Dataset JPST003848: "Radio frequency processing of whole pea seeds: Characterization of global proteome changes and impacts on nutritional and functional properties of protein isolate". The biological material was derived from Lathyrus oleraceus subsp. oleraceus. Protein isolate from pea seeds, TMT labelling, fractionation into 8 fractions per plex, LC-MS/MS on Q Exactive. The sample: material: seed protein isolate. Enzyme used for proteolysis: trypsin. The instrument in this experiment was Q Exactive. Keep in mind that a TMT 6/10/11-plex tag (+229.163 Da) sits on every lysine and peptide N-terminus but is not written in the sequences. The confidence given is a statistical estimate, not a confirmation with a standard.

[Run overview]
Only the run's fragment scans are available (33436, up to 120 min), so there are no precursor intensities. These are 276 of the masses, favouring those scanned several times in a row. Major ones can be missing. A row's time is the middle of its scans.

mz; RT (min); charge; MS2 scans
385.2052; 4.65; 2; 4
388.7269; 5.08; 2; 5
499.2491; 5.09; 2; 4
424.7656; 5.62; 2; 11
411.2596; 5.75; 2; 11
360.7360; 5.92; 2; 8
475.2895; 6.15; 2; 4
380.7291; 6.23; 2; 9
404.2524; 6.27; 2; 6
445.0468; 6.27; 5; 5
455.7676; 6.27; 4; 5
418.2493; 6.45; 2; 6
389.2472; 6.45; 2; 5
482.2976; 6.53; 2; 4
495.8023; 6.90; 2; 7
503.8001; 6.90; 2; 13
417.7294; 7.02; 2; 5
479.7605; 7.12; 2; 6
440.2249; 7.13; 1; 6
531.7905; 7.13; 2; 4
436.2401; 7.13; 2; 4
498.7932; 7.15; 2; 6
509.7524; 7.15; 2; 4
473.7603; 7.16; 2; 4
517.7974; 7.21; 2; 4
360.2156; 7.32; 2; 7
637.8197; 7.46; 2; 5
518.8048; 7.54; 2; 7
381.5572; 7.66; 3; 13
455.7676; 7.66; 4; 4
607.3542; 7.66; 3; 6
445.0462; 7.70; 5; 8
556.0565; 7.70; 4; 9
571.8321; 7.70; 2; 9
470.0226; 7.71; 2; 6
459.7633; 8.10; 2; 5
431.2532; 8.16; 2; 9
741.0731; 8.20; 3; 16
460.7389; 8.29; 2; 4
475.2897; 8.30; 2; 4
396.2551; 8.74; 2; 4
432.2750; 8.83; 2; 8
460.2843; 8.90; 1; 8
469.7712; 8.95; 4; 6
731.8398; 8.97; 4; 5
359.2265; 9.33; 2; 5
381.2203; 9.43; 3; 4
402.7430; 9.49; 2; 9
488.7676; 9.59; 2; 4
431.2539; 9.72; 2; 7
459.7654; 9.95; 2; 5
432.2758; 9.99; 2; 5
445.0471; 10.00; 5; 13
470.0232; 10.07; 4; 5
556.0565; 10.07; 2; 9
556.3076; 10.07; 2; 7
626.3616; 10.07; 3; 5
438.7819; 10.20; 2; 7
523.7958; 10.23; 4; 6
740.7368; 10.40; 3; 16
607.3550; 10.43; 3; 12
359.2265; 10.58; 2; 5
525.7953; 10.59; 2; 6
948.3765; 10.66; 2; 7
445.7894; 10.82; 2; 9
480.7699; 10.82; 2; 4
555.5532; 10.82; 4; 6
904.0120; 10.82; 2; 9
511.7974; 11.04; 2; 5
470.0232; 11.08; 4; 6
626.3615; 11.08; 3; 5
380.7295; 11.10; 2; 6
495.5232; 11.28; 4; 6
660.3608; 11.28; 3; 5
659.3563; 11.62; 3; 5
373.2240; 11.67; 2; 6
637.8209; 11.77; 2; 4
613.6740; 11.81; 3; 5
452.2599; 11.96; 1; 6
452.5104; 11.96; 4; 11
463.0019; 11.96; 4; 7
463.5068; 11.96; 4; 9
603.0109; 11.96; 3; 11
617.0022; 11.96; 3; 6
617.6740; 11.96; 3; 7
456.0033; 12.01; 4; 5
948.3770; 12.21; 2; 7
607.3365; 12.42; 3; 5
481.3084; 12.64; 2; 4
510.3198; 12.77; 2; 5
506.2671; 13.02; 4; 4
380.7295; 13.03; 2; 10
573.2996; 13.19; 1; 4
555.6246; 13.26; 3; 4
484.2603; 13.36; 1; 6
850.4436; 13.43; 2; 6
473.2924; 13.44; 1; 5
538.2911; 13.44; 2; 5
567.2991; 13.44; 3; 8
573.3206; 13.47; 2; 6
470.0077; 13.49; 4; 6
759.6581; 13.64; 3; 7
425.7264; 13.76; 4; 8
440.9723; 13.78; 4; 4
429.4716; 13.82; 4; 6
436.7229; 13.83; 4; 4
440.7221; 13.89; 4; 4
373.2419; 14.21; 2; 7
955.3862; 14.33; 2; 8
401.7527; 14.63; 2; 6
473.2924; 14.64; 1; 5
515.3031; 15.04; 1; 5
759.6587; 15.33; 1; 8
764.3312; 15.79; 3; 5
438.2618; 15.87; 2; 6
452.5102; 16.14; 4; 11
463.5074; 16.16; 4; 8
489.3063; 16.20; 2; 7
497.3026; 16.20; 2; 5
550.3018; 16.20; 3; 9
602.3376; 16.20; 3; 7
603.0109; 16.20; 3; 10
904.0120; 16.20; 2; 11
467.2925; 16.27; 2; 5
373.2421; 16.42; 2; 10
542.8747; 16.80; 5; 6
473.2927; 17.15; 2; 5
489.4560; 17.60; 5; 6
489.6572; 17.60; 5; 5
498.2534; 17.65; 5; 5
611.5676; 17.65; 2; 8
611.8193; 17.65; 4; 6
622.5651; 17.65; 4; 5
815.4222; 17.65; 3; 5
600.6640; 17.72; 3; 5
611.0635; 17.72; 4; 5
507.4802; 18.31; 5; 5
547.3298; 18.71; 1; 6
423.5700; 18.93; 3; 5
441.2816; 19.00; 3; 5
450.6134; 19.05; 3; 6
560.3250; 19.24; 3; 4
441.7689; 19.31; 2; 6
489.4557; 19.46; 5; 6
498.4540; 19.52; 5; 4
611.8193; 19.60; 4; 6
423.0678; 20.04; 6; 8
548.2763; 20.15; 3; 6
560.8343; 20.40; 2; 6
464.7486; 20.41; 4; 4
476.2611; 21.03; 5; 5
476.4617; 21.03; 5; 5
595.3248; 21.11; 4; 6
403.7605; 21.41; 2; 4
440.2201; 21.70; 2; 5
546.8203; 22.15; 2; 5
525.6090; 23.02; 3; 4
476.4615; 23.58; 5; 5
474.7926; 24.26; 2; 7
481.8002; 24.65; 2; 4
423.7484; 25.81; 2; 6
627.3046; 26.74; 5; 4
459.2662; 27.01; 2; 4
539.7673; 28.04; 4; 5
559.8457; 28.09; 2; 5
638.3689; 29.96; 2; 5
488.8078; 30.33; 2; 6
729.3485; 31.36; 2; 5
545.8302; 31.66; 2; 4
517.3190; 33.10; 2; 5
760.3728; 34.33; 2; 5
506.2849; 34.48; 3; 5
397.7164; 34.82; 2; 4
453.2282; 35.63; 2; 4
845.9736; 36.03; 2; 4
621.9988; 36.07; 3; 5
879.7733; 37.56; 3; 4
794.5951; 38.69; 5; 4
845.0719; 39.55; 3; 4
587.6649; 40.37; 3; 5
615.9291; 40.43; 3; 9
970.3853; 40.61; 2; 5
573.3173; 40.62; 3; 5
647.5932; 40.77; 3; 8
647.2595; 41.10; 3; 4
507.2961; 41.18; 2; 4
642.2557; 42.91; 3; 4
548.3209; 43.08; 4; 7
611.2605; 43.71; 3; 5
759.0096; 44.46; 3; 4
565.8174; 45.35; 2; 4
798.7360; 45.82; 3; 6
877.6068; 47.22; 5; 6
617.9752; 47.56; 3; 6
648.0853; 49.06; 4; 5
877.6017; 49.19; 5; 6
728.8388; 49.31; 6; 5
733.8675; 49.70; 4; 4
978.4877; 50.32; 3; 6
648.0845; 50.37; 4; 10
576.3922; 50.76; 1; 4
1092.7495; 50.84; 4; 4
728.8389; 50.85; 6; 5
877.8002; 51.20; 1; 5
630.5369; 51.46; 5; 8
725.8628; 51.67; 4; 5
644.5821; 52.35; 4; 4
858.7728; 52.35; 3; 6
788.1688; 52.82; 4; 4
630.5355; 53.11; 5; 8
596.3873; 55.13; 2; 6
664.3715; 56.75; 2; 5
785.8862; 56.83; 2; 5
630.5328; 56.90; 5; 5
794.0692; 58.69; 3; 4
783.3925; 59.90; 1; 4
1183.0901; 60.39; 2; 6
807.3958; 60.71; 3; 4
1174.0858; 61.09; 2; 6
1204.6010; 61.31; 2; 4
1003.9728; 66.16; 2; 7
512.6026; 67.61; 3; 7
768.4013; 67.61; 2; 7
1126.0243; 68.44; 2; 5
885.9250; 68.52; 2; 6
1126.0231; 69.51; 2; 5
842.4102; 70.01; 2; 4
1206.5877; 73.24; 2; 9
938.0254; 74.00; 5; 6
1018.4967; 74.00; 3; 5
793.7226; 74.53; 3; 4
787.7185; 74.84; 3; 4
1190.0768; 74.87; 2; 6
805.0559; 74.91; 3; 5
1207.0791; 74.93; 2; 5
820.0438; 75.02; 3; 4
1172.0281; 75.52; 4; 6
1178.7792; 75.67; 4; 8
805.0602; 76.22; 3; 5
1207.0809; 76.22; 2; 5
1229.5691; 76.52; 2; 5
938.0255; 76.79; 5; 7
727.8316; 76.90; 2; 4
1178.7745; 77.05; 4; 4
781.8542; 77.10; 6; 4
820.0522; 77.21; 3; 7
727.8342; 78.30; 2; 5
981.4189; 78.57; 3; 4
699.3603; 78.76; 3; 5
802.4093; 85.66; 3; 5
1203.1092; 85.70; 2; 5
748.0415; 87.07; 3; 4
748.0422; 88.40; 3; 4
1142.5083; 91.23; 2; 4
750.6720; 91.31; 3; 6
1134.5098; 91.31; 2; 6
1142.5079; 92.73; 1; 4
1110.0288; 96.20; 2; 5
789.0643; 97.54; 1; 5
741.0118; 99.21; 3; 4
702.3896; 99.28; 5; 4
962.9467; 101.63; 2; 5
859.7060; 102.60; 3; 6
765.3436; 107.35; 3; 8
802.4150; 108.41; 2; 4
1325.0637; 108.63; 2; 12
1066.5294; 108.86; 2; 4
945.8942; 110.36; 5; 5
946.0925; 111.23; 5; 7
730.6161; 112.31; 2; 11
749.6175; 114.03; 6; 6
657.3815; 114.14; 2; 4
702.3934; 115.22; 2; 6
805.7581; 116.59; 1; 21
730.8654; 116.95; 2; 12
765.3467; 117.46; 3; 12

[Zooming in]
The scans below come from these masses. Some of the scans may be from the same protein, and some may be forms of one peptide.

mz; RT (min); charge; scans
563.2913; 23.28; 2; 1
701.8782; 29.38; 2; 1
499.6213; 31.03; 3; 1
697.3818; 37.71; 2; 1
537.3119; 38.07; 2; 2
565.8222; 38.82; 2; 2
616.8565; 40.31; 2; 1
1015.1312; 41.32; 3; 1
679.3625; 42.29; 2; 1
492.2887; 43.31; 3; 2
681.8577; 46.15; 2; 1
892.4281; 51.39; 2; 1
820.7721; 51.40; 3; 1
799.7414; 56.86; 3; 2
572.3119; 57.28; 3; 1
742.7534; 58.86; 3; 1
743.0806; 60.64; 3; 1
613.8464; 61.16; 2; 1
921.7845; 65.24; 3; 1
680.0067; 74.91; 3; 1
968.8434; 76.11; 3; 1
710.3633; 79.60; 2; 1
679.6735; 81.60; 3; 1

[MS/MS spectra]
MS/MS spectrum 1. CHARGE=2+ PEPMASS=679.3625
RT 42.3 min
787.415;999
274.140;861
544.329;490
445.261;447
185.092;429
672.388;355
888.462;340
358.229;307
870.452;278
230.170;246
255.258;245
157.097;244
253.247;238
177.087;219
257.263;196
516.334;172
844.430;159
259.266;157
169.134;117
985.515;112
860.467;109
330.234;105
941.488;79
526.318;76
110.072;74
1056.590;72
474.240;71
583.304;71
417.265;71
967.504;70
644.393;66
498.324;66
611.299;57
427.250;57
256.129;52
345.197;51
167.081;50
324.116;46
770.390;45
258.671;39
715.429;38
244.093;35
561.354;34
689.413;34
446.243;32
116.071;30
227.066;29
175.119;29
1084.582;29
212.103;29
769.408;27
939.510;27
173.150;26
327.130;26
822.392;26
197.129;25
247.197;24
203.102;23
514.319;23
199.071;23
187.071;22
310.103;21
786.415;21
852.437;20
Interpreted peaks: 157.097 -> PS-CO internal | 167.081 -> PS-H2O internal | 169.134 -> PV-CO internal | 177.087 -> y2 | 185.092 -> PS internal | 197.129 -> PV internal | 230.170 -> tag ion | 244.093 -> QD internal | 256.129 -> y3-H2O | 274.140 -> y3 | 330.234 -> a1 | 358.229 -> b1 | 417.265 -> a2 | 427.250 -> b2-H2O | 445.261 -> b2 | 516.334 -> a3 | 526.318 -> b3-H2O | 544.329 -> b3 | 644.393 -> a4 | 672.388 -> b4 | 769.408 -> b5-H2O | 770.390 -> b5-NH3 | 787.415 -> b5 | 860.467 -> a6 | 870.452 -> b6-H2O | 888.462 -> b6 | 967.504 -> b7-H2O | 985.515 -> b7 | 1056.590 -> a8 | 1084.582 -> b8
Possible peptides:
#1 QSVQDTPVPSA (very strong)
Source protein: Proteasome subunit beta (KIW84_025552, A0A9D4YKS7)

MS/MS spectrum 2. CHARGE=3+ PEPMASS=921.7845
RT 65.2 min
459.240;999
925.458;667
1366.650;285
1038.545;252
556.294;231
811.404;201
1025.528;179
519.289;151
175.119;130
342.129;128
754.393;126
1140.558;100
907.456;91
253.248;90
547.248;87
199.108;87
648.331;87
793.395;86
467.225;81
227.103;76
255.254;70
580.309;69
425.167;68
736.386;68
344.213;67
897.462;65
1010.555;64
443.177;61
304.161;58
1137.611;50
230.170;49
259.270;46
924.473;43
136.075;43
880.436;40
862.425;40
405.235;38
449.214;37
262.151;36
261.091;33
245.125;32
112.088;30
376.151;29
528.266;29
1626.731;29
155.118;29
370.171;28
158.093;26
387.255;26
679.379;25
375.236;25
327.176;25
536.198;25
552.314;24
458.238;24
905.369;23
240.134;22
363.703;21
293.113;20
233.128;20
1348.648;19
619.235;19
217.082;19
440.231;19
Interpreted peaks: 112.088 -> immonium R-NH3 | 136.075 -> immonium Y | 158.093 -> y1-NH3 | 175.119 -> y1 | 199.108 -> PT internal | 217.082 -> DT internal | 227.103 -> EP internal | 230.170 -> tag ion | 245.125 -> y2-NH3 | 261.091 -> ME internal | 262.151 -> y2 | 293.113 -> YE internal | 342.129 -> PED internal | 344.213 -> b1 | 370.171 -> PTGN internal | 375.236 -> y3 | 443.177 -> PEDT internal | 459.240 -> b2 | 467.225 -> PPTGN internal | 519.289 -> y5 | 556.294 -> b3 | 580.309 -> PPTGNI internal | 648.331 -> y6 | 736.386 -> b5-H2O | 754.393 -> b5 | 897.462 -> a7 | 907.456 -> b7-H2O | 924.473 -> y8 | 925.458 -> b7 | 1025.528 -> y9 | 1038.545 -> b8 | 1137.611 -> b9 | 1140.558 -> y10 | 1348.648 -> y12-H2O | 1366.650 -> y12 | 1626.731 -> y14
Possible peptides:
#1 NDPPTGNIVMEPEDTLYEGSISR (very strong)
Source protein: NAD(P)-binding domain-containing protein (KIW84_041239, A0A9D4X7J3)

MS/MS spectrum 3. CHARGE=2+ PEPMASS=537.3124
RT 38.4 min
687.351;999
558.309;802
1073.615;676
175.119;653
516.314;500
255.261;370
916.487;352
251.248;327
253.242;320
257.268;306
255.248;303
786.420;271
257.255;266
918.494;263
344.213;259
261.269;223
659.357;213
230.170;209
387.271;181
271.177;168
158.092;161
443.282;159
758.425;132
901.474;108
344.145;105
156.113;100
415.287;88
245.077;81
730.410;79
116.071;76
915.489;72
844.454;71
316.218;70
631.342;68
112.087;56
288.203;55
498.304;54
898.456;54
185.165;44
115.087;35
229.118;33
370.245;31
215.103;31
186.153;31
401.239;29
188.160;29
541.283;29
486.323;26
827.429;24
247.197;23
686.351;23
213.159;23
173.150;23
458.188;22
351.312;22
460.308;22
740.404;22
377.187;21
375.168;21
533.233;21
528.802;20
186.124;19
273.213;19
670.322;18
Interpreted peaks: 112.087 -> immonium R-NH3 | 158.092 -> y1-NH3 | 175.119 -> y1 | 185.165 -> VL-CO internal | 213.159 -> VL internal | 215.103 -> VD internal | 229.118 -> EV internal | 230.170 -> tag ion | 245.077 -> DE internal | 271.177 -> y2-NH3 | 288.203 -> y2 | 316.218 -> a1 | 344.145 -> VDE internal | 344.213 -> b1 | 370.245 -> y3-NH3 | 387.271 -> y3 | 415.287 -> a2 | 443.282 -> b2 | 498.304 -> y4-H2O | 516.314 -> y4 | 528.802 -> p-NH3^2 | 541.283 -> b3-NH3 | 558.309 -> b3 | 631.342 -> y5 | 659.357 -> a4 | 670.322 -> b4-NH3 | 687.351 -> b4 | 730.410 -> y6 | 758.425 -> a5 | 786.420 -> b5 | 1073.615 -> p
Possible peptides:
#1 NVDEVLR (very strong)
Source protein: thioredoxin-dependent peroxiredoxin (KIW84_072235, A0A9D4ZWX1)

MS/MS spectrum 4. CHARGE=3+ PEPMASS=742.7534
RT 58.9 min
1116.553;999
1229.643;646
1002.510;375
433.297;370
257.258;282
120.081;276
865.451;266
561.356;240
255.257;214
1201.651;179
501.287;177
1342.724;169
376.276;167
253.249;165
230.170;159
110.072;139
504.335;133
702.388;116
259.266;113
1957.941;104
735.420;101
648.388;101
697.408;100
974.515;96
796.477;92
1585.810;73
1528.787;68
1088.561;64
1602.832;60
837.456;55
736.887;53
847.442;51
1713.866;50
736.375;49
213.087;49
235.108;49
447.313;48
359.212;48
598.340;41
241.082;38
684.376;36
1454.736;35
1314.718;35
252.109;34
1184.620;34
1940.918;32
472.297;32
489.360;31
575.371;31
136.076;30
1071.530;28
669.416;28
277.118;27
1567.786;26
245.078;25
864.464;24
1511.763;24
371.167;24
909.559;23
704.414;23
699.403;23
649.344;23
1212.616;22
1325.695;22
Interpreted peaks: 230.170 -> tag ion | 376.276 -> y1 | 447.313 -> y2 | 501.287 -> b3 | 575.371 -> y3 | 598.340 -> b4 | 669.416 -> a5 | 697.408 -> b5 | 704.414 -> y4 | 796.477 -> b6 | 909.559 -> b7
Possible peptides:
#1 VGDPVVISPDVTNEQAK (very strong)
Source protein: thioredoxin-dependent peroxiredoxin (KIW84_072235, A0A9D4ZWX1)
Looks chimeric with: EIETYHNLLEGGQEDFESSGAGK, 4+, precursor 742.87. Ions: 433.297 -> y2 | 472.297 -> b2 | 504.335 -> y3 | 561.356 -> y4 | 648.388 -> y5 | 702.388 -> b4 | 735.420 -> y6 | 864.464 -> y7 | 865.451 -> b5 | 1002.510 -> b6 | 1116.553 -> b7 | 1229.643 -> b8 | 1342.724 -> b9 | 1528.787 -> b11 | 1585.810 -> b12 | 1713.866 -> b13 | 1957.941 -> b15

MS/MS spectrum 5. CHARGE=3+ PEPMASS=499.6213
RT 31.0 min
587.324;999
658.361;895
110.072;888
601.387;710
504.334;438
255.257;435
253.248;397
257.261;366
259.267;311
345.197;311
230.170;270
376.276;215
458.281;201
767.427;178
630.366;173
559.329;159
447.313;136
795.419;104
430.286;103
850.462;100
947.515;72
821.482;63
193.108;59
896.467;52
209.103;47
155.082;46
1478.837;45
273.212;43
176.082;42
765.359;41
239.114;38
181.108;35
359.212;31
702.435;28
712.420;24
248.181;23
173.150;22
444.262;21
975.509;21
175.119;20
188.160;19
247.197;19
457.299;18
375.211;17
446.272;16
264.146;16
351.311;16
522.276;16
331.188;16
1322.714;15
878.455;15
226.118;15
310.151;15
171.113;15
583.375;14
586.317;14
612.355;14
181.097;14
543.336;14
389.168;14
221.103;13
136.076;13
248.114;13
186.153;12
Interpreted peaks: 110.072 -> immonium H | 155.082 -> PG internal | 181.108 -> AH-CO internal | 209.103 -> AH internal | 221.103 -> HT-H2O internal | 226.118 -> PGA internal | 230.170 -> tag ion | 239.114 -> HT internal | 310.151 -> AHT internal | 345.197 -> b1 | 376.276 -> y1 | 430.286 -> a2 | 447.313 -> y2 | 458.281 -> b2 | 504.334 -> y3 | 559.329 -> a3 | 583.375 -> y4-H2O | 587.324 -> b3 | 601.387 -> y4 | 630.366 -> a4 | 658.361 -> b4 | 702.435 -> y5 | 767.427 -> a5 | 795.419 -> b5 | 821.482 -> y6-H2O | 878.455 -> b6-H2O | 896.467 -> b6 | 975.509 -> b7-H2O
Possible peptides:
#1 DIEAHTPGAK (very strong)
Source protein: thioredoxin-dependent peroxiredoxin (KIW84_072235, A0A9D4ZWX1)

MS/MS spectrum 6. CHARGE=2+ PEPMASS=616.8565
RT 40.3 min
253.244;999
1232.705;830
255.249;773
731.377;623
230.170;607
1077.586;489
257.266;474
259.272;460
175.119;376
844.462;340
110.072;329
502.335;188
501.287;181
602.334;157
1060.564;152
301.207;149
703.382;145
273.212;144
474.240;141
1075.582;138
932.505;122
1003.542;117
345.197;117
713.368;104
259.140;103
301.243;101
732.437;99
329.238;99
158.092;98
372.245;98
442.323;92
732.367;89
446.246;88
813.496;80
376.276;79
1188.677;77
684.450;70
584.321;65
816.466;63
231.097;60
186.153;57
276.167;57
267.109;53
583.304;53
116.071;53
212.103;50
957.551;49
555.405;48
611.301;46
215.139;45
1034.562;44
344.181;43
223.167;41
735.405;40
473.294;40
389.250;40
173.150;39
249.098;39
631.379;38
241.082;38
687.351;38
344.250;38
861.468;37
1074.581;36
Interpreted peaks: 158.092 -> y1-NH3 | 175.119 -> y1 | 230.170 -> tag ion | 259.140 -> y2-NH3 | 273.212 -> a1 | 276.167 -> y2 | 301.207 -> b1 | 344.181 -> TEL internal | 344.250 -> a2 | 372.245 -> b2 | 389.250 -> y3 | 473.294 -> a3 | 501.287 -> b3 | 502.335 -> y4 | 584.321 -> b4-H2O | 602.334 -> b4 | 631.379 -> y5 | 703.382 -> a5 | 713.368 -> b5-H2O | 731.377 -> b5 | 816.466 -> a6 | 844.462 -> b6 | 861.468 -> y7 | 932.505 -> y8 | 957.551 -> b7 | 1232.705 -> p
Possible peptides:
#1 AAETELLTR (very strong)
Source protein: NAD(P)-binding domain-containing protein (KIW84_051155, A0A9D5ADC7)

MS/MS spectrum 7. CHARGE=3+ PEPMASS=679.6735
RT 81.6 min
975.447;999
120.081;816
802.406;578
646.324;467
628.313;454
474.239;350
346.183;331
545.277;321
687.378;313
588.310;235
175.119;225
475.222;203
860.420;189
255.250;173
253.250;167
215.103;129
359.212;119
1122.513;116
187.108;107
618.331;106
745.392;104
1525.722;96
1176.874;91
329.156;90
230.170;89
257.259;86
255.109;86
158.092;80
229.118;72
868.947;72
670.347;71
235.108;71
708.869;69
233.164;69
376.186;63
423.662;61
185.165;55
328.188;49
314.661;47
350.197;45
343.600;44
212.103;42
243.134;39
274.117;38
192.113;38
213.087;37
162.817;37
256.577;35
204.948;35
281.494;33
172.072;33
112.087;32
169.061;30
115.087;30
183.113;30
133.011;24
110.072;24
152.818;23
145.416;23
Interpreted peaks: 112.087 -> immonium R-NH3 | 120.081 -> immonium F | 158.092 -> y1-NH3 | 172.072 -> GN internal | 175.119 -> y1 | 187.108 -> VD-CO internal | 215.103 -> VD internal | 229.118 -> ID internal | 230.170 -> tag ion | 243.134 -> IE internal | 328.188 -> IDV internal | 329.156 -> y3-NH3 | 346.183 -> y3 | 359.212 -> b1 | 376.186 -> DFI internal | 474.239 -> b2 | 475.222 -> y4 | 545.277 -> b3 | 588.310 -> y5 | 618.331 -> a4 | 628.313 -> b4-H2O | 646.324 -> b4 | 670.347 -> y6-NH3 | 687.378 -> y6 | 745.392 -> b5 | 802.406 -> y7 | 860.420 -> b6 | 975.447 -> b7 | 1122.513 -> b8
Possible peptides:
#1 EDATVDDFIDVIEGNR (very strong)
Source protein: Developmentally-regulated GTP-binding protein 2 (KIW84_045752, A0A9D4XNY0)

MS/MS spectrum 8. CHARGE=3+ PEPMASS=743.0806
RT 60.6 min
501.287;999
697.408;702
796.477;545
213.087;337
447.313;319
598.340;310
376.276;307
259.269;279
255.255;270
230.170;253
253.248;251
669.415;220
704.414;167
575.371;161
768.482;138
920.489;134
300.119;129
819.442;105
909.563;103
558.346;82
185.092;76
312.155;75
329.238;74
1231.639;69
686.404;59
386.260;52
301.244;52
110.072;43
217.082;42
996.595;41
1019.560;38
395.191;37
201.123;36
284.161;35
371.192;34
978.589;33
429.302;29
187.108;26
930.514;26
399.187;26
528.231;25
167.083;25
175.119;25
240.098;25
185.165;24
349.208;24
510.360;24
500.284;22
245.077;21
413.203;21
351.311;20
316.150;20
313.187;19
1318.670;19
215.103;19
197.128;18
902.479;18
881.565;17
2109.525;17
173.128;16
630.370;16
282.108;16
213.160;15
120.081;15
Compared with scan 4, this peptide measures about 0.98 Da heavier. Recurring here: scan 4's b4, b5, b6, b7, y1, y2, y3 and y4.
Interpreted peaks: 167.083 -> SP-H2O internal | 173.128 -> IS-CO internal | 185.092 -> SP internal | 185.165 -> VI-CO internal | 187.108 -> DV-CO internal | 197.128 -> PV internal | 201.123 -> IS internal | 213.087 -> DP internal | 213.160 -> VI internal | 215.103 -> DV internal | 217.082 -> TN(deam) internal | 230.170 -> tag ion | 245.077 -> N(deam)E internal | 282.108 -> SPD-H2O internal | 300.119 -> SPD internal | 301.244 -> a1 | 312.155 -> DPV internal | 316.150 -> DVT internal | 329.238 -> b1 | 376.276 -> y1 | 386.260 -> b2 | 399.187 -> SPDV internal | 413.203 -> ISPD internal | 429.302 -> y2-H2O | 447.313 -> y2 | 501.287 -> b3 | 528.231 -> PDVTN(deam) internal | 558.346 -> y3-NH3 | 575.371 -> y3 | 598.340 -> b4 | 669.415 -> a5 | 686.404 -> y4-H2O | 697.408 -> b5 | 704.414 -> y4 | 768.482 -> a6 | 796.477 -> b6 | 819.442 -> y5 | 881.565 -> a7 | 902.479 -> y6-H2O | 909.563 -> b7 | 920.489 -> y6 | 978.589 -> b8-H2O | 996.595 -> b8 | 1019.560 -> y7 | 1231.639 -> y9 | 1318.670 -> y10
Possible peptides:
#1 VGDPVVISPDVTN(deam)EQAK (very strong)
Source protein: thioredoxin-dependent peroxiredoxin (KIW84_072235, A0A9D4ZWX1)

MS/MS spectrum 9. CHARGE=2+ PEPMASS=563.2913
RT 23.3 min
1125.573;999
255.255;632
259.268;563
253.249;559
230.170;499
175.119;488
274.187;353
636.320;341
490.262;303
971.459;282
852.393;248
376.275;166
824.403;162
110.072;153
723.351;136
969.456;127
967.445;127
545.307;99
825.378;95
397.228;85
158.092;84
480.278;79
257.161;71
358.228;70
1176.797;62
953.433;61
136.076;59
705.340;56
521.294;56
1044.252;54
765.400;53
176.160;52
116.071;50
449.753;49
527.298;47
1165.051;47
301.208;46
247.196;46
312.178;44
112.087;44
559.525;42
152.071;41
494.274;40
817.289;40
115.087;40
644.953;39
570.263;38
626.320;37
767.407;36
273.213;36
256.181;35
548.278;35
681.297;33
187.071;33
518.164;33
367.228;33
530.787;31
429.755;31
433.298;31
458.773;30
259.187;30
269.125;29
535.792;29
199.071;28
Interpreted peaks: 112.087 -> immonium R-NH3 | 136.076 -> immonium Y | 158.092 -> y1-NH3 | 175.119 -> y1 | 230.170 -> tag ion | 257.161 -> y2-NH3 | 273.213 -> a1 | 274.187 -> y2 | 301.208 -> b1 | 358.228 -> b2 | 490.262 -> y4 | 521.294 -> b3 | 636.320 -> b4 | 705.340 -> b5-H2O | 723.351 -> b5 | 824.403 -> a6 | 825.378 -> y7 | 852.393 -> b6 | 1125.573 -> p
Possible peptides:
#1 AGYDSEVR (very strong)
Source protein: Outer envelope pore protein 37, chloroplastic (OEP37, Q4LDF9)

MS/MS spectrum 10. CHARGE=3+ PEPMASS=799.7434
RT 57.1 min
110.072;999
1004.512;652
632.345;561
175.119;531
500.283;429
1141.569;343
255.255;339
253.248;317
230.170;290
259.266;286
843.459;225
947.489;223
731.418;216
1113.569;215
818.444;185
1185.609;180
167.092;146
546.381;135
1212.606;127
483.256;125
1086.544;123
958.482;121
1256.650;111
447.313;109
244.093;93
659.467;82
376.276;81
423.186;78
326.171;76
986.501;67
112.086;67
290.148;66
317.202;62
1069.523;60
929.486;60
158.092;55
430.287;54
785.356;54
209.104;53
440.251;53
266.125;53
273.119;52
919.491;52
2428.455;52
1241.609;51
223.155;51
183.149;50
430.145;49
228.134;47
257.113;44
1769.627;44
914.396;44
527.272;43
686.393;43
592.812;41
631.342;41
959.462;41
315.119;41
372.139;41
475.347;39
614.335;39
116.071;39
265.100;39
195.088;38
Interpreted peaks: 110.072 -> immonium H | 112.086 -> immonium R-NH3 | 158.092 -> y1-NH3 | 167.092 -> GH-CO internal | 175.119 -> y1 | 195.088 -> GH internal | 209.104 -> HA internal | 228.134 -> VQ internal | 230.170 -> tag ion | 244.093 -> QD internal | 266.125 -> GHA internal | 273.119 -> y2-NH3 | 290.148 -> y2 | 317.202 -> b1 | 326.171 -> PLD internal | 430.287 -> b2 | 483.256 -> y4-NH3 | 500.283 -> y4 | 614.335 -> b4-H2O | 632.345 -> b4 | 731.418 -> b5 | 818.444 -> b6 | 843.459 -> y7 | 919.491 -> a7 | 929.486 -> b7-H2O | 947.489 -> b7 | 958.482 -> y8 | 986.501 -> b8-H2O | 1004.512 -> b8 | 1069.523 -> y9-NH3 | 1086.544 -> y9 | 1113.569 -> a9 | 1141.569 -> b9 | 1185.609 -> y10 | 1212.606 -> b10 | 1256.650 -> y11
Possible peptides:
#1 SLSDVSEGHAVQDLTEPLDR (very strong)
Source protein: Abscisic acid receptor pyl8 (KIW84_052425, A0A9D4WRQ1)

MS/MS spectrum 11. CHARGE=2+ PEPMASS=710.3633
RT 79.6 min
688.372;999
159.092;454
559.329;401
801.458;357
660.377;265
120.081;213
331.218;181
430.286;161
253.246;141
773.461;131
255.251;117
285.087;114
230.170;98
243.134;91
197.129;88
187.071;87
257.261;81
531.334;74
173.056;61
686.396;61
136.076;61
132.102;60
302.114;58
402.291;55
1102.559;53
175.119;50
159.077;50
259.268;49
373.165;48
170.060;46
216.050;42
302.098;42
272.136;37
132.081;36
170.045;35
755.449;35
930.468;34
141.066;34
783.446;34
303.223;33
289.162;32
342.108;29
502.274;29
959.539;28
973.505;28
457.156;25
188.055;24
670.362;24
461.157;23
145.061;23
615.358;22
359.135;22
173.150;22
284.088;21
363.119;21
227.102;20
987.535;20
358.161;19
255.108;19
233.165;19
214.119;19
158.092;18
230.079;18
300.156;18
Interpreted peaks: 132.102 -> y1 | 145.061 -> DG-CO internal | 159.077 -> GE-CO internal | 159.092 -> immonium W | 173.056 -> DG internal | 187.071 -> GE internal | 230.170 -> tag ion | 243.134 -> y2-H2O | 284.088 -> DGE-H2O internal | 300.156 -> y3-H2O | 302.098 -> DGE internal | 302.114 -> WD internal | 303.223 -> a1 | 331.218 -> b1 | 358.161 -> VEE internal | 359.135 -> WDG internal | 402.291 -> a2 | 430.286 -> b2 | 531.334 -> a3 | 559.329 -> b3 | 660.377 -> a4 | 670.362 -> b4-H2O | 688.372 -> b4 | 773.461 -> a5 | 783.446 -> b5-H2O | 801.458 -> b5 | 959.539 -> a6 | 987.535 -> b6 | 1102.559 -> b7
Possible peptides:
#1 TVEELWDGEI (moderate)
#2 SIEELWDGEI (very weak)
Source protein: NADPH-dependent aldo-keto reductase (KIW84_043342, A0A9D4XDK1), if the peptide is right

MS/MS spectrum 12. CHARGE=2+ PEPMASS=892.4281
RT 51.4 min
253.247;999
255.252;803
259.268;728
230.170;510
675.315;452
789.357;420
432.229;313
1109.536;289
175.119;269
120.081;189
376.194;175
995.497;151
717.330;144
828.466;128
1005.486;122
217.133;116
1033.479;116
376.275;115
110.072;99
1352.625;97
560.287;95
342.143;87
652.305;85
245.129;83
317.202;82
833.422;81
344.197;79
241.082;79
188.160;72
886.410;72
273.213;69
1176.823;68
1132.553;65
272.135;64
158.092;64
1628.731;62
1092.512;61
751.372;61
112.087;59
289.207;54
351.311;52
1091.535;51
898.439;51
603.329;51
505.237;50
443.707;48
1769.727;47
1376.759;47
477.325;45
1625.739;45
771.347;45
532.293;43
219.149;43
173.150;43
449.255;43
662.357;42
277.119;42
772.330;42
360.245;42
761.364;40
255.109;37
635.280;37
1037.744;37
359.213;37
Interpreted peaks: no ion series assigned
Possible peptides: no confident match

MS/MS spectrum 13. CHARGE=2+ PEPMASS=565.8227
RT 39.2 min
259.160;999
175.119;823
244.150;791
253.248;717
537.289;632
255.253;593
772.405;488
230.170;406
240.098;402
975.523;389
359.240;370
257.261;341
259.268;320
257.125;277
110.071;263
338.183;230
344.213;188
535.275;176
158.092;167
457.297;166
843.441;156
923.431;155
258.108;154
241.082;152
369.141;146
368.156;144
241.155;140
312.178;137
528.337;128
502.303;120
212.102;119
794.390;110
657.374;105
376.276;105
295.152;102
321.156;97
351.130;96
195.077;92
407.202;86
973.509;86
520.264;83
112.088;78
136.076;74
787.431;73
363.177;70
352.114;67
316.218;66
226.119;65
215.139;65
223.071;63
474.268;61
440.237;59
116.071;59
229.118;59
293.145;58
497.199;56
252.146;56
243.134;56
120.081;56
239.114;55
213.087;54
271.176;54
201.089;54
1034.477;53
Interpreted peaks: 112.088 -> immonium R-NH3 | 158.092 -> y1-NH3 | 175.119 -> y1 | 230.170 -> tag ion | 271.176 -> y2-NH3 | 316.218 -> a1 | 344.213 -> b1 | 359.240 -> y3 | 457.297 -> b2 | 474.268 -> y4 | 528.337 -> b3 | 657.374 -> b4 | 772.405 -> b5 | 787.431 -> y7 | 843.441 -> b6
Possible peptides:
#1 NLAEDALR (very strong)
Source protein: Signal recognition particle subunit SRP68 (KIW84_071030, A0A9D4VHR4)

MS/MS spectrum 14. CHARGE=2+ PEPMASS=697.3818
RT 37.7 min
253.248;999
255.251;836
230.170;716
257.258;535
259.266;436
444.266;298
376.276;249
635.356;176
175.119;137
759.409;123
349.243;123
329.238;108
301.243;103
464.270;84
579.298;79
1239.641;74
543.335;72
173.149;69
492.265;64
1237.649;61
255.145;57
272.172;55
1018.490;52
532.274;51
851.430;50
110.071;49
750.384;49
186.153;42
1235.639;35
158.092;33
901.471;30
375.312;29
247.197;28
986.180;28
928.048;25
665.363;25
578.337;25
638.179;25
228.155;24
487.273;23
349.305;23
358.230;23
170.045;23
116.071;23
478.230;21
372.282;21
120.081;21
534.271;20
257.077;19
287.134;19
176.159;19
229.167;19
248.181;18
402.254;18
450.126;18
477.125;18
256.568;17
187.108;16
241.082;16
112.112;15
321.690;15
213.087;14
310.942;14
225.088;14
Interpreted peaks: 230.170 -> tag ion | 301.243 -> a1 | 329.238 -> b1 | 376.276 -> y1 | 444.266 -> b2 | 543.335 -> b3 | 578.337 -> y3 | 635.356 -> y4 | 750.384 -> y5 | 759.409 -> b5 | 851.430 -> y6 | 1018.490 -> b8
Possible peptides:
#1 VDVTDGSDK (very strong)
Source protein: NAD(P)-binding domain-containing protein (KIW84_041239, A0A9D4X7J3)

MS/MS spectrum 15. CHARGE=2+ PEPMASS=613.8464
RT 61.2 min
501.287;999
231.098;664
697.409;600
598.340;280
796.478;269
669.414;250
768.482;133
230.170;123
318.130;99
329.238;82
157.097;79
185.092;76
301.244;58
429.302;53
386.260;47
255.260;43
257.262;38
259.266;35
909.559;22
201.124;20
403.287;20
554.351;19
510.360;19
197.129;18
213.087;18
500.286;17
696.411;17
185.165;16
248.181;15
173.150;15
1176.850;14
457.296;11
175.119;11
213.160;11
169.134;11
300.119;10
Against scan 4, this peptide measures about 999.56 Da lighter. Shared peaks include that scan's b3, b4, b5, b6 and b7.
Interpreted peaks: 157.097 -> SP-CO internal | 169.134 -> PV-CO internal | 185.092 -> SP internal | 185.165 -> VI-CO internal | 197.129 -> PV internal | 201.124 -> IS internal | 213.087 -> y2-H2O | 213.160 -> VI internal | 230.170 -> tag ion | 231.098 -> y2 | 300.119 -> y3-H2O | 301.244 -> a1 | 318.130 -> y3 | 329.238 -> b1 | 386.260 -> b2 | 501.287 -> b3 | 598.340 -> b4 | 669.414 -> a5 | 697.409 -> b5 | 768.482 -> a6 | 796.478 -> b6 | 909.559 -> b7
Possible peptides:
#1 VGDPVVISPD (very strong)
Source protein: thioredoxin-dependent peroxiredoxin (KIW84_072235, A0A9D4ZWX1)

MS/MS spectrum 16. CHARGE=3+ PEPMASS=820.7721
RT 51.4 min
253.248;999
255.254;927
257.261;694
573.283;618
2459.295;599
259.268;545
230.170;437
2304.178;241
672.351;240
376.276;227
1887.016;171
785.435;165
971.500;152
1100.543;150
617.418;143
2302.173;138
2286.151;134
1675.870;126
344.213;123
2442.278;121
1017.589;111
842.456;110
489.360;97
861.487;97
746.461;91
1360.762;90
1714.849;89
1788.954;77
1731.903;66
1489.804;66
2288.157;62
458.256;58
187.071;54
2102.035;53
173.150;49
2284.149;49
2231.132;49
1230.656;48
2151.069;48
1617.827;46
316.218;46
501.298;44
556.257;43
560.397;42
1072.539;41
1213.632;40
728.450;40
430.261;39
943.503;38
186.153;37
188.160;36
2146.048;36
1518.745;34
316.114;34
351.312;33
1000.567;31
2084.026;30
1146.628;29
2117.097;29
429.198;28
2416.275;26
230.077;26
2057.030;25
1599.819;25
Interpreted peaks: 230.170 -> tag ion | 316.114 -> GEE internal | 316.218 -> a1 | 344.213 -> b1 | 376.276 -> y1 | 429.198 -> LGEE internal | 430.261 -> a2 | 458.256 -> b2 | 489.360 -> y2 | 556.257 -> b3-NH3 | 560.397 -> y3 | 573.283 -> b3 | 617.418 -> y4 | 672.351 -> b4 | 728.450 -> y5-H2O | 746.461 -> y5 | 785.435 -> b5 | 842.456 -> b6 | 861.487 -> y6 | 943.503 -> a7 | 971.500 -> b7 | 1000.567 -> y7-NH3 | 1017.589 -> y7 | 1100.543 -> b8 | 1146.628 -> y8 | 1213.632 -> b9 | 1230.656 -> y9-NH3 | 1360.762 -> y10 | 1489.804 -> y11 | 1599.819 -> b12 | 1675.870 -> y13 | 1714.849 -> b13 | 1788.954 -> y14 | 2117.097 -> y17
Possible peptides:
#1 NNDVLGEEITERDEGALK (very strong)
Source protein: Nucleosome assembly protein 1 (KIW84_013873, A0A9D5GYE0)

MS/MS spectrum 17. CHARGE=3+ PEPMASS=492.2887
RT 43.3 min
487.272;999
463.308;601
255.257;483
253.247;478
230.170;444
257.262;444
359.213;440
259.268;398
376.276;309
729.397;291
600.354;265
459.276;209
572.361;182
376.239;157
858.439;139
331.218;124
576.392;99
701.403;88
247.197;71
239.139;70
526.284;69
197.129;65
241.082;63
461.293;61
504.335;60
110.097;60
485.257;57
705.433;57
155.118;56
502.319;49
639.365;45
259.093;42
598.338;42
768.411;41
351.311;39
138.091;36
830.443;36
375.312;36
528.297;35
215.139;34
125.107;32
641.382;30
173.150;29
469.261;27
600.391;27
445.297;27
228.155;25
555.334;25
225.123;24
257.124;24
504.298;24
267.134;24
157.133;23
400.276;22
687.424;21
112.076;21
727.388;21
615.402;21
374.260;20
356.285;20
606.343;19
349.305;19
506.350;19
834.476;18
Interpreted peaks: 230.170 -> tag ion | 376.276 -> y1 | 459.276 -> a2 | 469.261 -> b2-H2O | 485.257 -> LEEL internal | 487.272 -> b2 | 504.335 -> y2 | 572.361 -> a3 | 600.354 -> b3 | 600.391 -> y3-NH3 | 701.403 -> a4 | 729.397 -> b4 | 830.443 -> a5 | 858.439 -> b5
Possible peptides:
#1 QELEELQK (strong)
Source protein: RING-type E3 ubiquitin transferase (KIW84_060658, A0A9D4W084)

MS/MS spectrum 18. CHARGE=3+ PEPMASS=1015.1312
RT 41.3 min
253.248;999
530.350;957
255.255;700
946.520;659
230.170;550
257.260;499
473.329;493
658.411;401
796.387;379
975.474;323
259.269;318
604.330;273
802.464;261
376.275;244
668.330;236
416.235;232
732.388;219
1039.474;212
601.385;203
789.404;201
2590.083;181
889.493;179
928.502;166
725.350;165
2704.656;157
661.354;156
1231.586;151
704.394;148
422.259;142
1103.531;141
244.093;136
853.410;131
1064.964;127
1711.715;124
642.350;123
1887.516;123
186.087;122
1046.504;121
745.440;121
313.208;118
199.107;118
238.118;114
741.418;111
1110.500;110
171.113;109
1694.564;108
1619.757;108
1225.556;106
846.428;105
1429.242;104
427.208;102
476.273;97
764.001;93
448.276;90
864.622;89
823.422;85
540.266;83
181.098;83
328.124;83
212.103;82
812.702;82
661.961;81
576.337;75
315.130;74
Interpreted peaks: 186.087 -> GAG internal | 230.170 -> tag ion | 244.093 -> GGE internal | 315.130 -> AGGE internal | 376.275 -> y1 | 473.329 -> y2 | 476.273 -> b2-CH4SO | 530.350 -> y3 | 540.266 -> b2 | 601.385 -> y4 | 604.330 -> b3-CH4SO | 658.411 -> y5 | 661.354 -> b4-CH4SO | 668.330 -> b3 | 725.350 -> b4 | 732.388 -> b5-CH4SO | 745.440 -> y6 | 796.387 -> b5 | 802.464 -> y7 | 846.428 -> b7-CH4SO | 853.410 -> b6 | 889.493 -> y8 | 928.502 -> y9-H2O | 946.520 -> y9 | 975.474 -> b8-CH4SO | 1039.474 -> b8 | 1103.531 -> b10-CH4SO | 1110.500 -> b9 | 1231.586 -> b12-CH4SO
Possible peptides:
#1 M(ox)YQGAGGEAGGAMDDDGPTAGSGSGAGPK (very strong)
Source protein: Heat shock cognate 70 kDa protein 2 (KIW84_075943, A0A9D4VXS2)

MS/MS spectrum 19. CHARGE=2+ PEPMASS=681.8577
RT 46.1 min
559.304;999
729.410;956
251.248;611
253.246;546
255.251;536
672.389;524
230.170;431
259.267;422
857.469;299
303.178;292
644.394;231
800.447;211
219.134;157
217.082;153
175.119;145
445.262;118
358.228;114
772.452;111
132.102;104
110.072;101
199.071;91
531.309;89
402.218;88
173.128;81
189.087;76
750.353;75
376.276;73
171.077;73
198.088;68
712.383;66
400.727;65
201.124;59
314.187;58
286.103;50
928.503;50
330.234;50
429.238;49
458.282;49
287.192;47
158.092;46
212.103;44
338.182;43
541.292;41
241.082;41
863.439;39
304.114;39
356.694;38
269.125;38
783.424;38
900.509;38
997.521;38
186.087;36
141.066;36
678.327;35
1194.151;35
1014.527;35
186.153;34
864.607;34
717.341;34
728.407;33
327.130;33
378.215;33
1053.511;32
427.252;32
Interpreted peaks: 132.102 -> y1 | 186.087 -> GAG internal | 189.087 -> SE-CO internal | 199.071 -> SE-H2O internal | 201.124 -> y2-H2O | 217.082 -> SE internal | 219.134 -> y2 | 230.170 -> tag ion | 286.103 -> SES-H2O internal | 287.192 -> b1 | 304.114 -> SES internal | 330.234 -> a2 | 358.228 -> b2 | 427.252 -> b3-H2O | 445.262 -> b3 | 531.309 -> a4 | 541.292 -> b4-H2O | 559.304 -> b4 | 644.394 -> a5 | 672.389 -> b5 | 712.383 -> b6-NH3 | 729.410 -> b6 | 772.452 -> a7 | 783.424 -> b7-NH3 | 800.447 -> b7 | 857.469 -> b8 | 900.509 -> a9 | 928.503 -> b9 | 997.521 -> b10-H2O
Possible peptides:
#1 GASNLGAGASESL (very strong)
Source protein: Fructose-bisphosphate aldolase, cytoplasmic isozyme 2 (P46257)

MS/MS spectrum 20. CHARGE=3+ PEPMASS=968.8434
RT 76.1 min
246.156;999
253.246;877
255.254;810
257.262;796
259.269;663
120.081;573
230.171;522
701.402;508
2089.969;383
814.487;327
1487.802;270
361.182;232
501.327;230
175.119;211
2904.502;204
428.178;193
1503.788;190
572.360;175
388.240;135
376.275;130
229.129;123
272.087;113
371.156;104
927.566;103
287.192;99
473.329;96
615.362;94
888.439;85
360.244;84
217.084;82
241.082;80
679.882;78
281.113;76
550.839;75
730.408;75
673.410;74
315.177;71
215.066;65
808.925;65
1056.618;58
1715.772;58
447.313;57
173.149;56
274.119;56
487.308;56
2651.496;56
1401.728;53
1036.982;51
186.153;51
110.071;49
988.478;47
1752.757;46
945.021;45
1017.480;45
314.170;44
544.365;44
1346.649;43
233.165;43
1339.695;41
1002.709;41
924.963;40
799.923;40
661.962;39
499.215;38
Interpreted peaks: 175.119 -> y1 | 229.129 -> y2-NH3 | 230.171 -> tag ion | 246.156 -> y2 | 287.192 -> b1 | 314.170 -> LAE internal | 360.244 -> a2 | 361.182 -> y3 | 388.240 -> b2 | 473.329 -> a3 | 501.327 -> b3 | 544.365 -> a4 | 572.360 -> b4 | 673.410 -> a5 | 701.402 -> b5 | 814.487 -> b6 | 888.439 -> y8 | 924.963 -> y14^2 | 927.566 -> b7 | 1017.480 -> y9 | 1056.618 -> b8 | 1401.728 -> b11 | 1503.788 -> y11 | 2904.502 -> p
Possible peptides:
#1 GTLAELLEETDEKEGIEIDDAR (very strong)
Source protein: Tubulin-specific chaperone A (KIW84_065988, A0A9D4WH15)

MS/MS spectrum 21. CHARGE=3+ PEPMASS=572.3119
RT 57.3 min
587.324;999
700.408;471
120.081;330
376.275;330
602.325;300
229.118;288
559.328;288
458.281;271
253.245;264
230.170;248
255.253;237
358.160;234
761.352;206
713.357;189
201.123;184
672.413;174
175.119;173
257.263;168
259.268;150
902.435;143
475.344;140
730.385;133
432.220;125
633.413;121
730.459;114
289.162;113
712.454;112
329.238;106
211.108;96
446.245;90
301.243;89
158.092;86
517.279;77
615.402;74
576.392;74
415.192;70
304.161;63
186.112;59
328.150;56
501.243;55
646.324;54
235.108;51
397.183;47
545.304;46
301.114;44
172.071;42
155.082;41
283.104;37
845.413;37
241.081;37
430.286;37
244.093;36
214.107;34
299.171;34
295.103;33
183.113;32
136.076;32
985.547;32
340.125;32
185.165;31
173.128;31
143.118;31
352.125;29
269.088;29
Interpreted peaks: 158.092 -> y1-NH3 | 175.119 -> y1 | 230.170 -> tag ion | 244.093 -> DQ internal | 299.171 -> QGI internal | 301.114 -> GDQ internal | 301.243 -> a1 | 304.161 -> y2 | 329.238 -> b1 | 415.192 -> y3-NH3 | 430.286 -> a2 | 432.220 -> y3 | 458.281 -> b2 | 545.304 -> y4 | 559.328 -> a3 | 587.324 -> b3 | 602.325 -> y5 | 672.413 -> a4 | 700.408 -> b4 | 713.357 -> y6-NH3 | 730.385 -> y6 | 845.413 -> y7 | 902.435 -> y8 | 985.547 -> b7
Possible peptides:
#1 VEELLGDQGIQER (very strong)
Source protein: UDP-glycosyltransferase 83A1 (KIW84_036092, A0A9D4Y3Z8)

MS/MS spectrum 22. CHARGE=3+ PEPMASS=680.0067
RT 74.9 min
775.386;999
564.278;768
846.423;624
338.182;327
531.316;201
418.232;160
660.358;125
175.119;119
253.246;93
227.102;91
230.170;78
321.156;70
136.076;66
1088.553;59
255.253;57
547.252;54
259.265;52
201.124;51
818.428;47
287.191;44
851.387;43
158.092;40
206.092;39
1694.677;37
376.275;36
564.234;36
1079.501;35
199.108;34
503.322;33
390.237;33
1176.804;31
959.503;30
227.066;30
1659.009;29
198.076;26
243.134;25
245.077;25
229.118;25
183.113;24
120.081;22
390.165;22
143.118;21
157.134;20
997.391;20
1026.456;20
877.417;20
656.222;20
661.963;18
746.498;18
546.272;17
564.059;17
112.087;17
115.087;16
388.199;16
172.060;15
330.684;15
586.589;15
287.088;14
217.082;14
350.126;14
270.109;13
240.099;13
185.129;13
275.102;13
Interpreted peaks: 112.087 -> immonium R-NH3 | 136.076 -> immonium Y | 157.134 -> AI-CO internal | 158.092 -> y1-NH3 | 175.119 -> y1 | 185.129 -> AI internal | 199.108 -> PE-CO internal | 201.124 -> EV-CO internal | 217.082 -> TD internal | 227.066 -> ED-H2O internal | 227.102 -> PE internal | 229.118 -> EV internal | 230.170 -> tag ion | 243.134 -> IE internal | 245.077 -> ED internal | 287.191 -> b1 | 321.156 -> y2-NH3 | 338.182 -> y2 | 390.165 -> PEY internal | 390.237 -> a2 | 418.232 -> b2 | 503.322 -> a3 | 531.316 -> b3 | 546.272 -> y4-H2O | 547.252 -> y4-NH3 | 564.278 -> y4 | 660.358 -> b4 | 775.386 -> b5 | 818.428 -> a6 | 846.423 -> b6 | 851.387 -> y7 | 959.503 -> b7 | 1079.501 -> y9 | 1088.553 -> b8
Possible peptides:
#1 GMIEDAIEVATDPEYR (very strong)
Source protein: Coatomer subunit beta' (KIW84_077122, A0A9D5A0B0)

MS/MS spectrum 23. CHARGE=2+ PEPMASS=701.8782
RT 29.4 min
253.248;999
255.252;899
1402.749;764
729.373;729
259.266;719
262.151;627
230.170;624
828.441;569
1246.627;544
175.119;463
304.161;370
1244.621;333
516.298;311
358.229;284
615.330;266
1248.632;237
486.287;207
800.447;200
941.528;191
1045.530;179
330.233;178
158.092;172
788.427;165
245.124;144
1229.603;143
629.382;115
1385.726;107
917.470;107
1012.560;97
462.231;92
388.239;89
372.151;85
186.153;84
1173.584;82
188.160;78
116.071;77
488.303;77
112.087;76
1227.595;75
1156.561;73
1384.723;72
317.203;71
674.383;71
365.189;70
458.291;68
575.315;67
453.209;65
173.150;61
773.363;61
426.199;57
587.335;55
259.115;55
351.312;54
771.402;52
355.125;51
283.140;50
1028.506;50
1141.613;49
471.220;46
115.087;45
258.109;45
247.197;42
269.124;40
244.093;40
Interpreted peaks: 112.087 -> immonium R-NH3 | 158.092 -> y1-NH3 | 175.119 -> y1 | 230.170 -> tag ion | 245.124 -> y2-NH3 | 262.151 -> y2 | 330.233 -> a1 | 358.229 -> b1 | 372.151 -> QEN internal | 458.291 -> a2 | 462.231 -> y4 | 471.220 -> QENV internal | 486.287 -> b2 | 575.315 -> y5 | 587.335 -> a3 | 615.330 -> b3 | 674.383 -> y6 | 729.373 -> b4 | 771.402 -> y7-NH3 | 788.427 -> y7 | 800.447 -> a5 | 828.441 -> b5 | 917.470 -> y8 | 941.528 -> b6 | 1012.560 -> b7 | 1028.506 -> y9-NH3 | 1045.530 -> y9 | 1141.613 -> b8 | 1402.749 -> p
Possible peptides:
#1 QQENVLAESR (very strong)
Source protein: Tubulin-specific chaperone A (KIW84_065988, A0A9D4WH15)

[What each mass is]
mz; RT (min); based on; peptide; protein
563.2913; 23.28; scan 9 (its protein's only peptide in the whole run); AGYDSEVR; OEP37 (rests on one peptide)
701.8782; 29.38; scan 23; QQENVLAESR; Tubulin-specific chaperone A (A0A9D4WH15)
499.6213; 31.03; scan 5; DIEAHTPGAK; thioredoxin-dependent peroxiredoxin (A0A9D4ZWX1)
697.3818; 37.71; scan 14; VDVTDGSDK; NAD(P)-binding domain-containing protein (A0A9D4X7J3)
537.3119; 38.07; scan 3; NVDEVLR; thioredoxin-dependent peroxiredoxin (A0A9D4ZWX1)
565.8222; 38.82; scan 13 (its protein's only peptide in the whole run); NLAEDALR; Signal recognition particle subunit SRP68 (A0A9D4VHR4) (rests on one peptide)
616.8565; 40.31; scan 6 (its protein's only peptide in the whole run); AAETELLTR; NAD(P)-binding domain-containing protein (A0A9D5ADC7) (rests on one peptide)
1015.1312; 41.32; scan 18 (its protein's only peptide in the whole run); M(ox)YQGAGGEAGGAMDDDGPTAGSGSGAGPK; Heat shock cognate 70 kDa protein 2 (A0A9D4VXS2) (rests on one peptide)
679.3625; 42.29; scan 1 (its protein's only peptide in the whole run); QSVQDTPVPSA; Proteasome subunit beta (A0A9D4YKS7) (rests on one peptide)
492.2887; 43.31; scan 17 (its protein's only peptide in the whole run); QELEELQK; RING-type E3 ubiquitin transferase (A0A9D4W084) (rests on one peptide)
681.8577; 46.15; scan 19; GASNLGAGASESL; Fructose-bisphosphate aldolase, cytoplasmic isozyme 2 (P46257)
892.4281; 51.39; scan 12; unlabelled; -
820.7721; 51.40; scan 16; NNDVLGEEITERDEGALK; Nucleosome assembly protein 1 (A0A9D5GYE0)
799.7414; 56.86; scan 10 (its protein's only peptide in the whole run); SLSDVSEGHAVQDLTEPLDR; Abscisic acid receptor pyl8 (A0A9D4WRQ1) (rests on one peptide)
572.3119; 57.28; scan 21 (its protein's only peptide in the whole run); VEELLGDQGIQER; UDP-glycosyltransferase 83A1 (A0A9D4Y3Z8) (rests on one peptide)
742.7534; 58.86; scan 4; VGDPVVISPDVTNEQAK; thioredoxin-dependent peroxiredoxin (A0A9D4ZWX1)
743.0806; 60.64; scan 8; VGDPVVISPDVTN(deam)EQAK; thioredoxin-dependent peroxiredoxin (A0A9D4ZWX1)
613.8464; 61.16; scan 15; VGDPVVISPD; thioredoxin-dependent peroxiredoxin (A0A9D4ZWX1)
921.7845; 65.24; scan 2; NDPPTGNIVMEPEDTLYEGSISR; NAD(P)-binding domain-containing protein (A0A9D4X7J3)
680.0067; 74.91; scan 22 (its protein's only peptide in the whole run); GMIEDAIEVATDPEYR; Coatomer subunit beta' (A0A9D5A0B0) (rests on one peptide)
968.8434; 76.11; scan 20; GTLAELLEETDEKEGIEIDDAR; Tubulin-specific chaperone A (A0A9D4WH15)
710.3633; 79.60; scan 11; TVEELWDGEI (uncertain); NADPH-dependent aldo-keto reductase (A0A9D4XDK1), if the peptide is right
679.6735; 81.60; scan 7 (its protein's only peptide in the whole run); EDATVDDFIDVIEGNR; Developmentally-regulated GTP-binding protein 2 (A0A9D4XNY0) (rests on one peptide)

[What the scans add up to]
- Scans 2 and 14: 2 peptides of NAD(P)-binding domain-containing protein (KIW84_041239, A0A9D4X7J3). These scans cover residues 109-117 and 225-247 of its 291 residues.
- Scans 3, 4, 5, 8 and 15: 4 peptides of thioredoxin-dependent peroxiredoxin (KIW84_072235, A0A9D4ZWX1). These scans cover residues 94-103, 161-167 and 188-204 of its 228 residues.
- Scans 20 and 23: 2 peptides of Tubulin-specific chaperone A (KIW84_065988, A0A9D4WH15). These scans cover residues 50-59 and 78-99 of its 111 residues.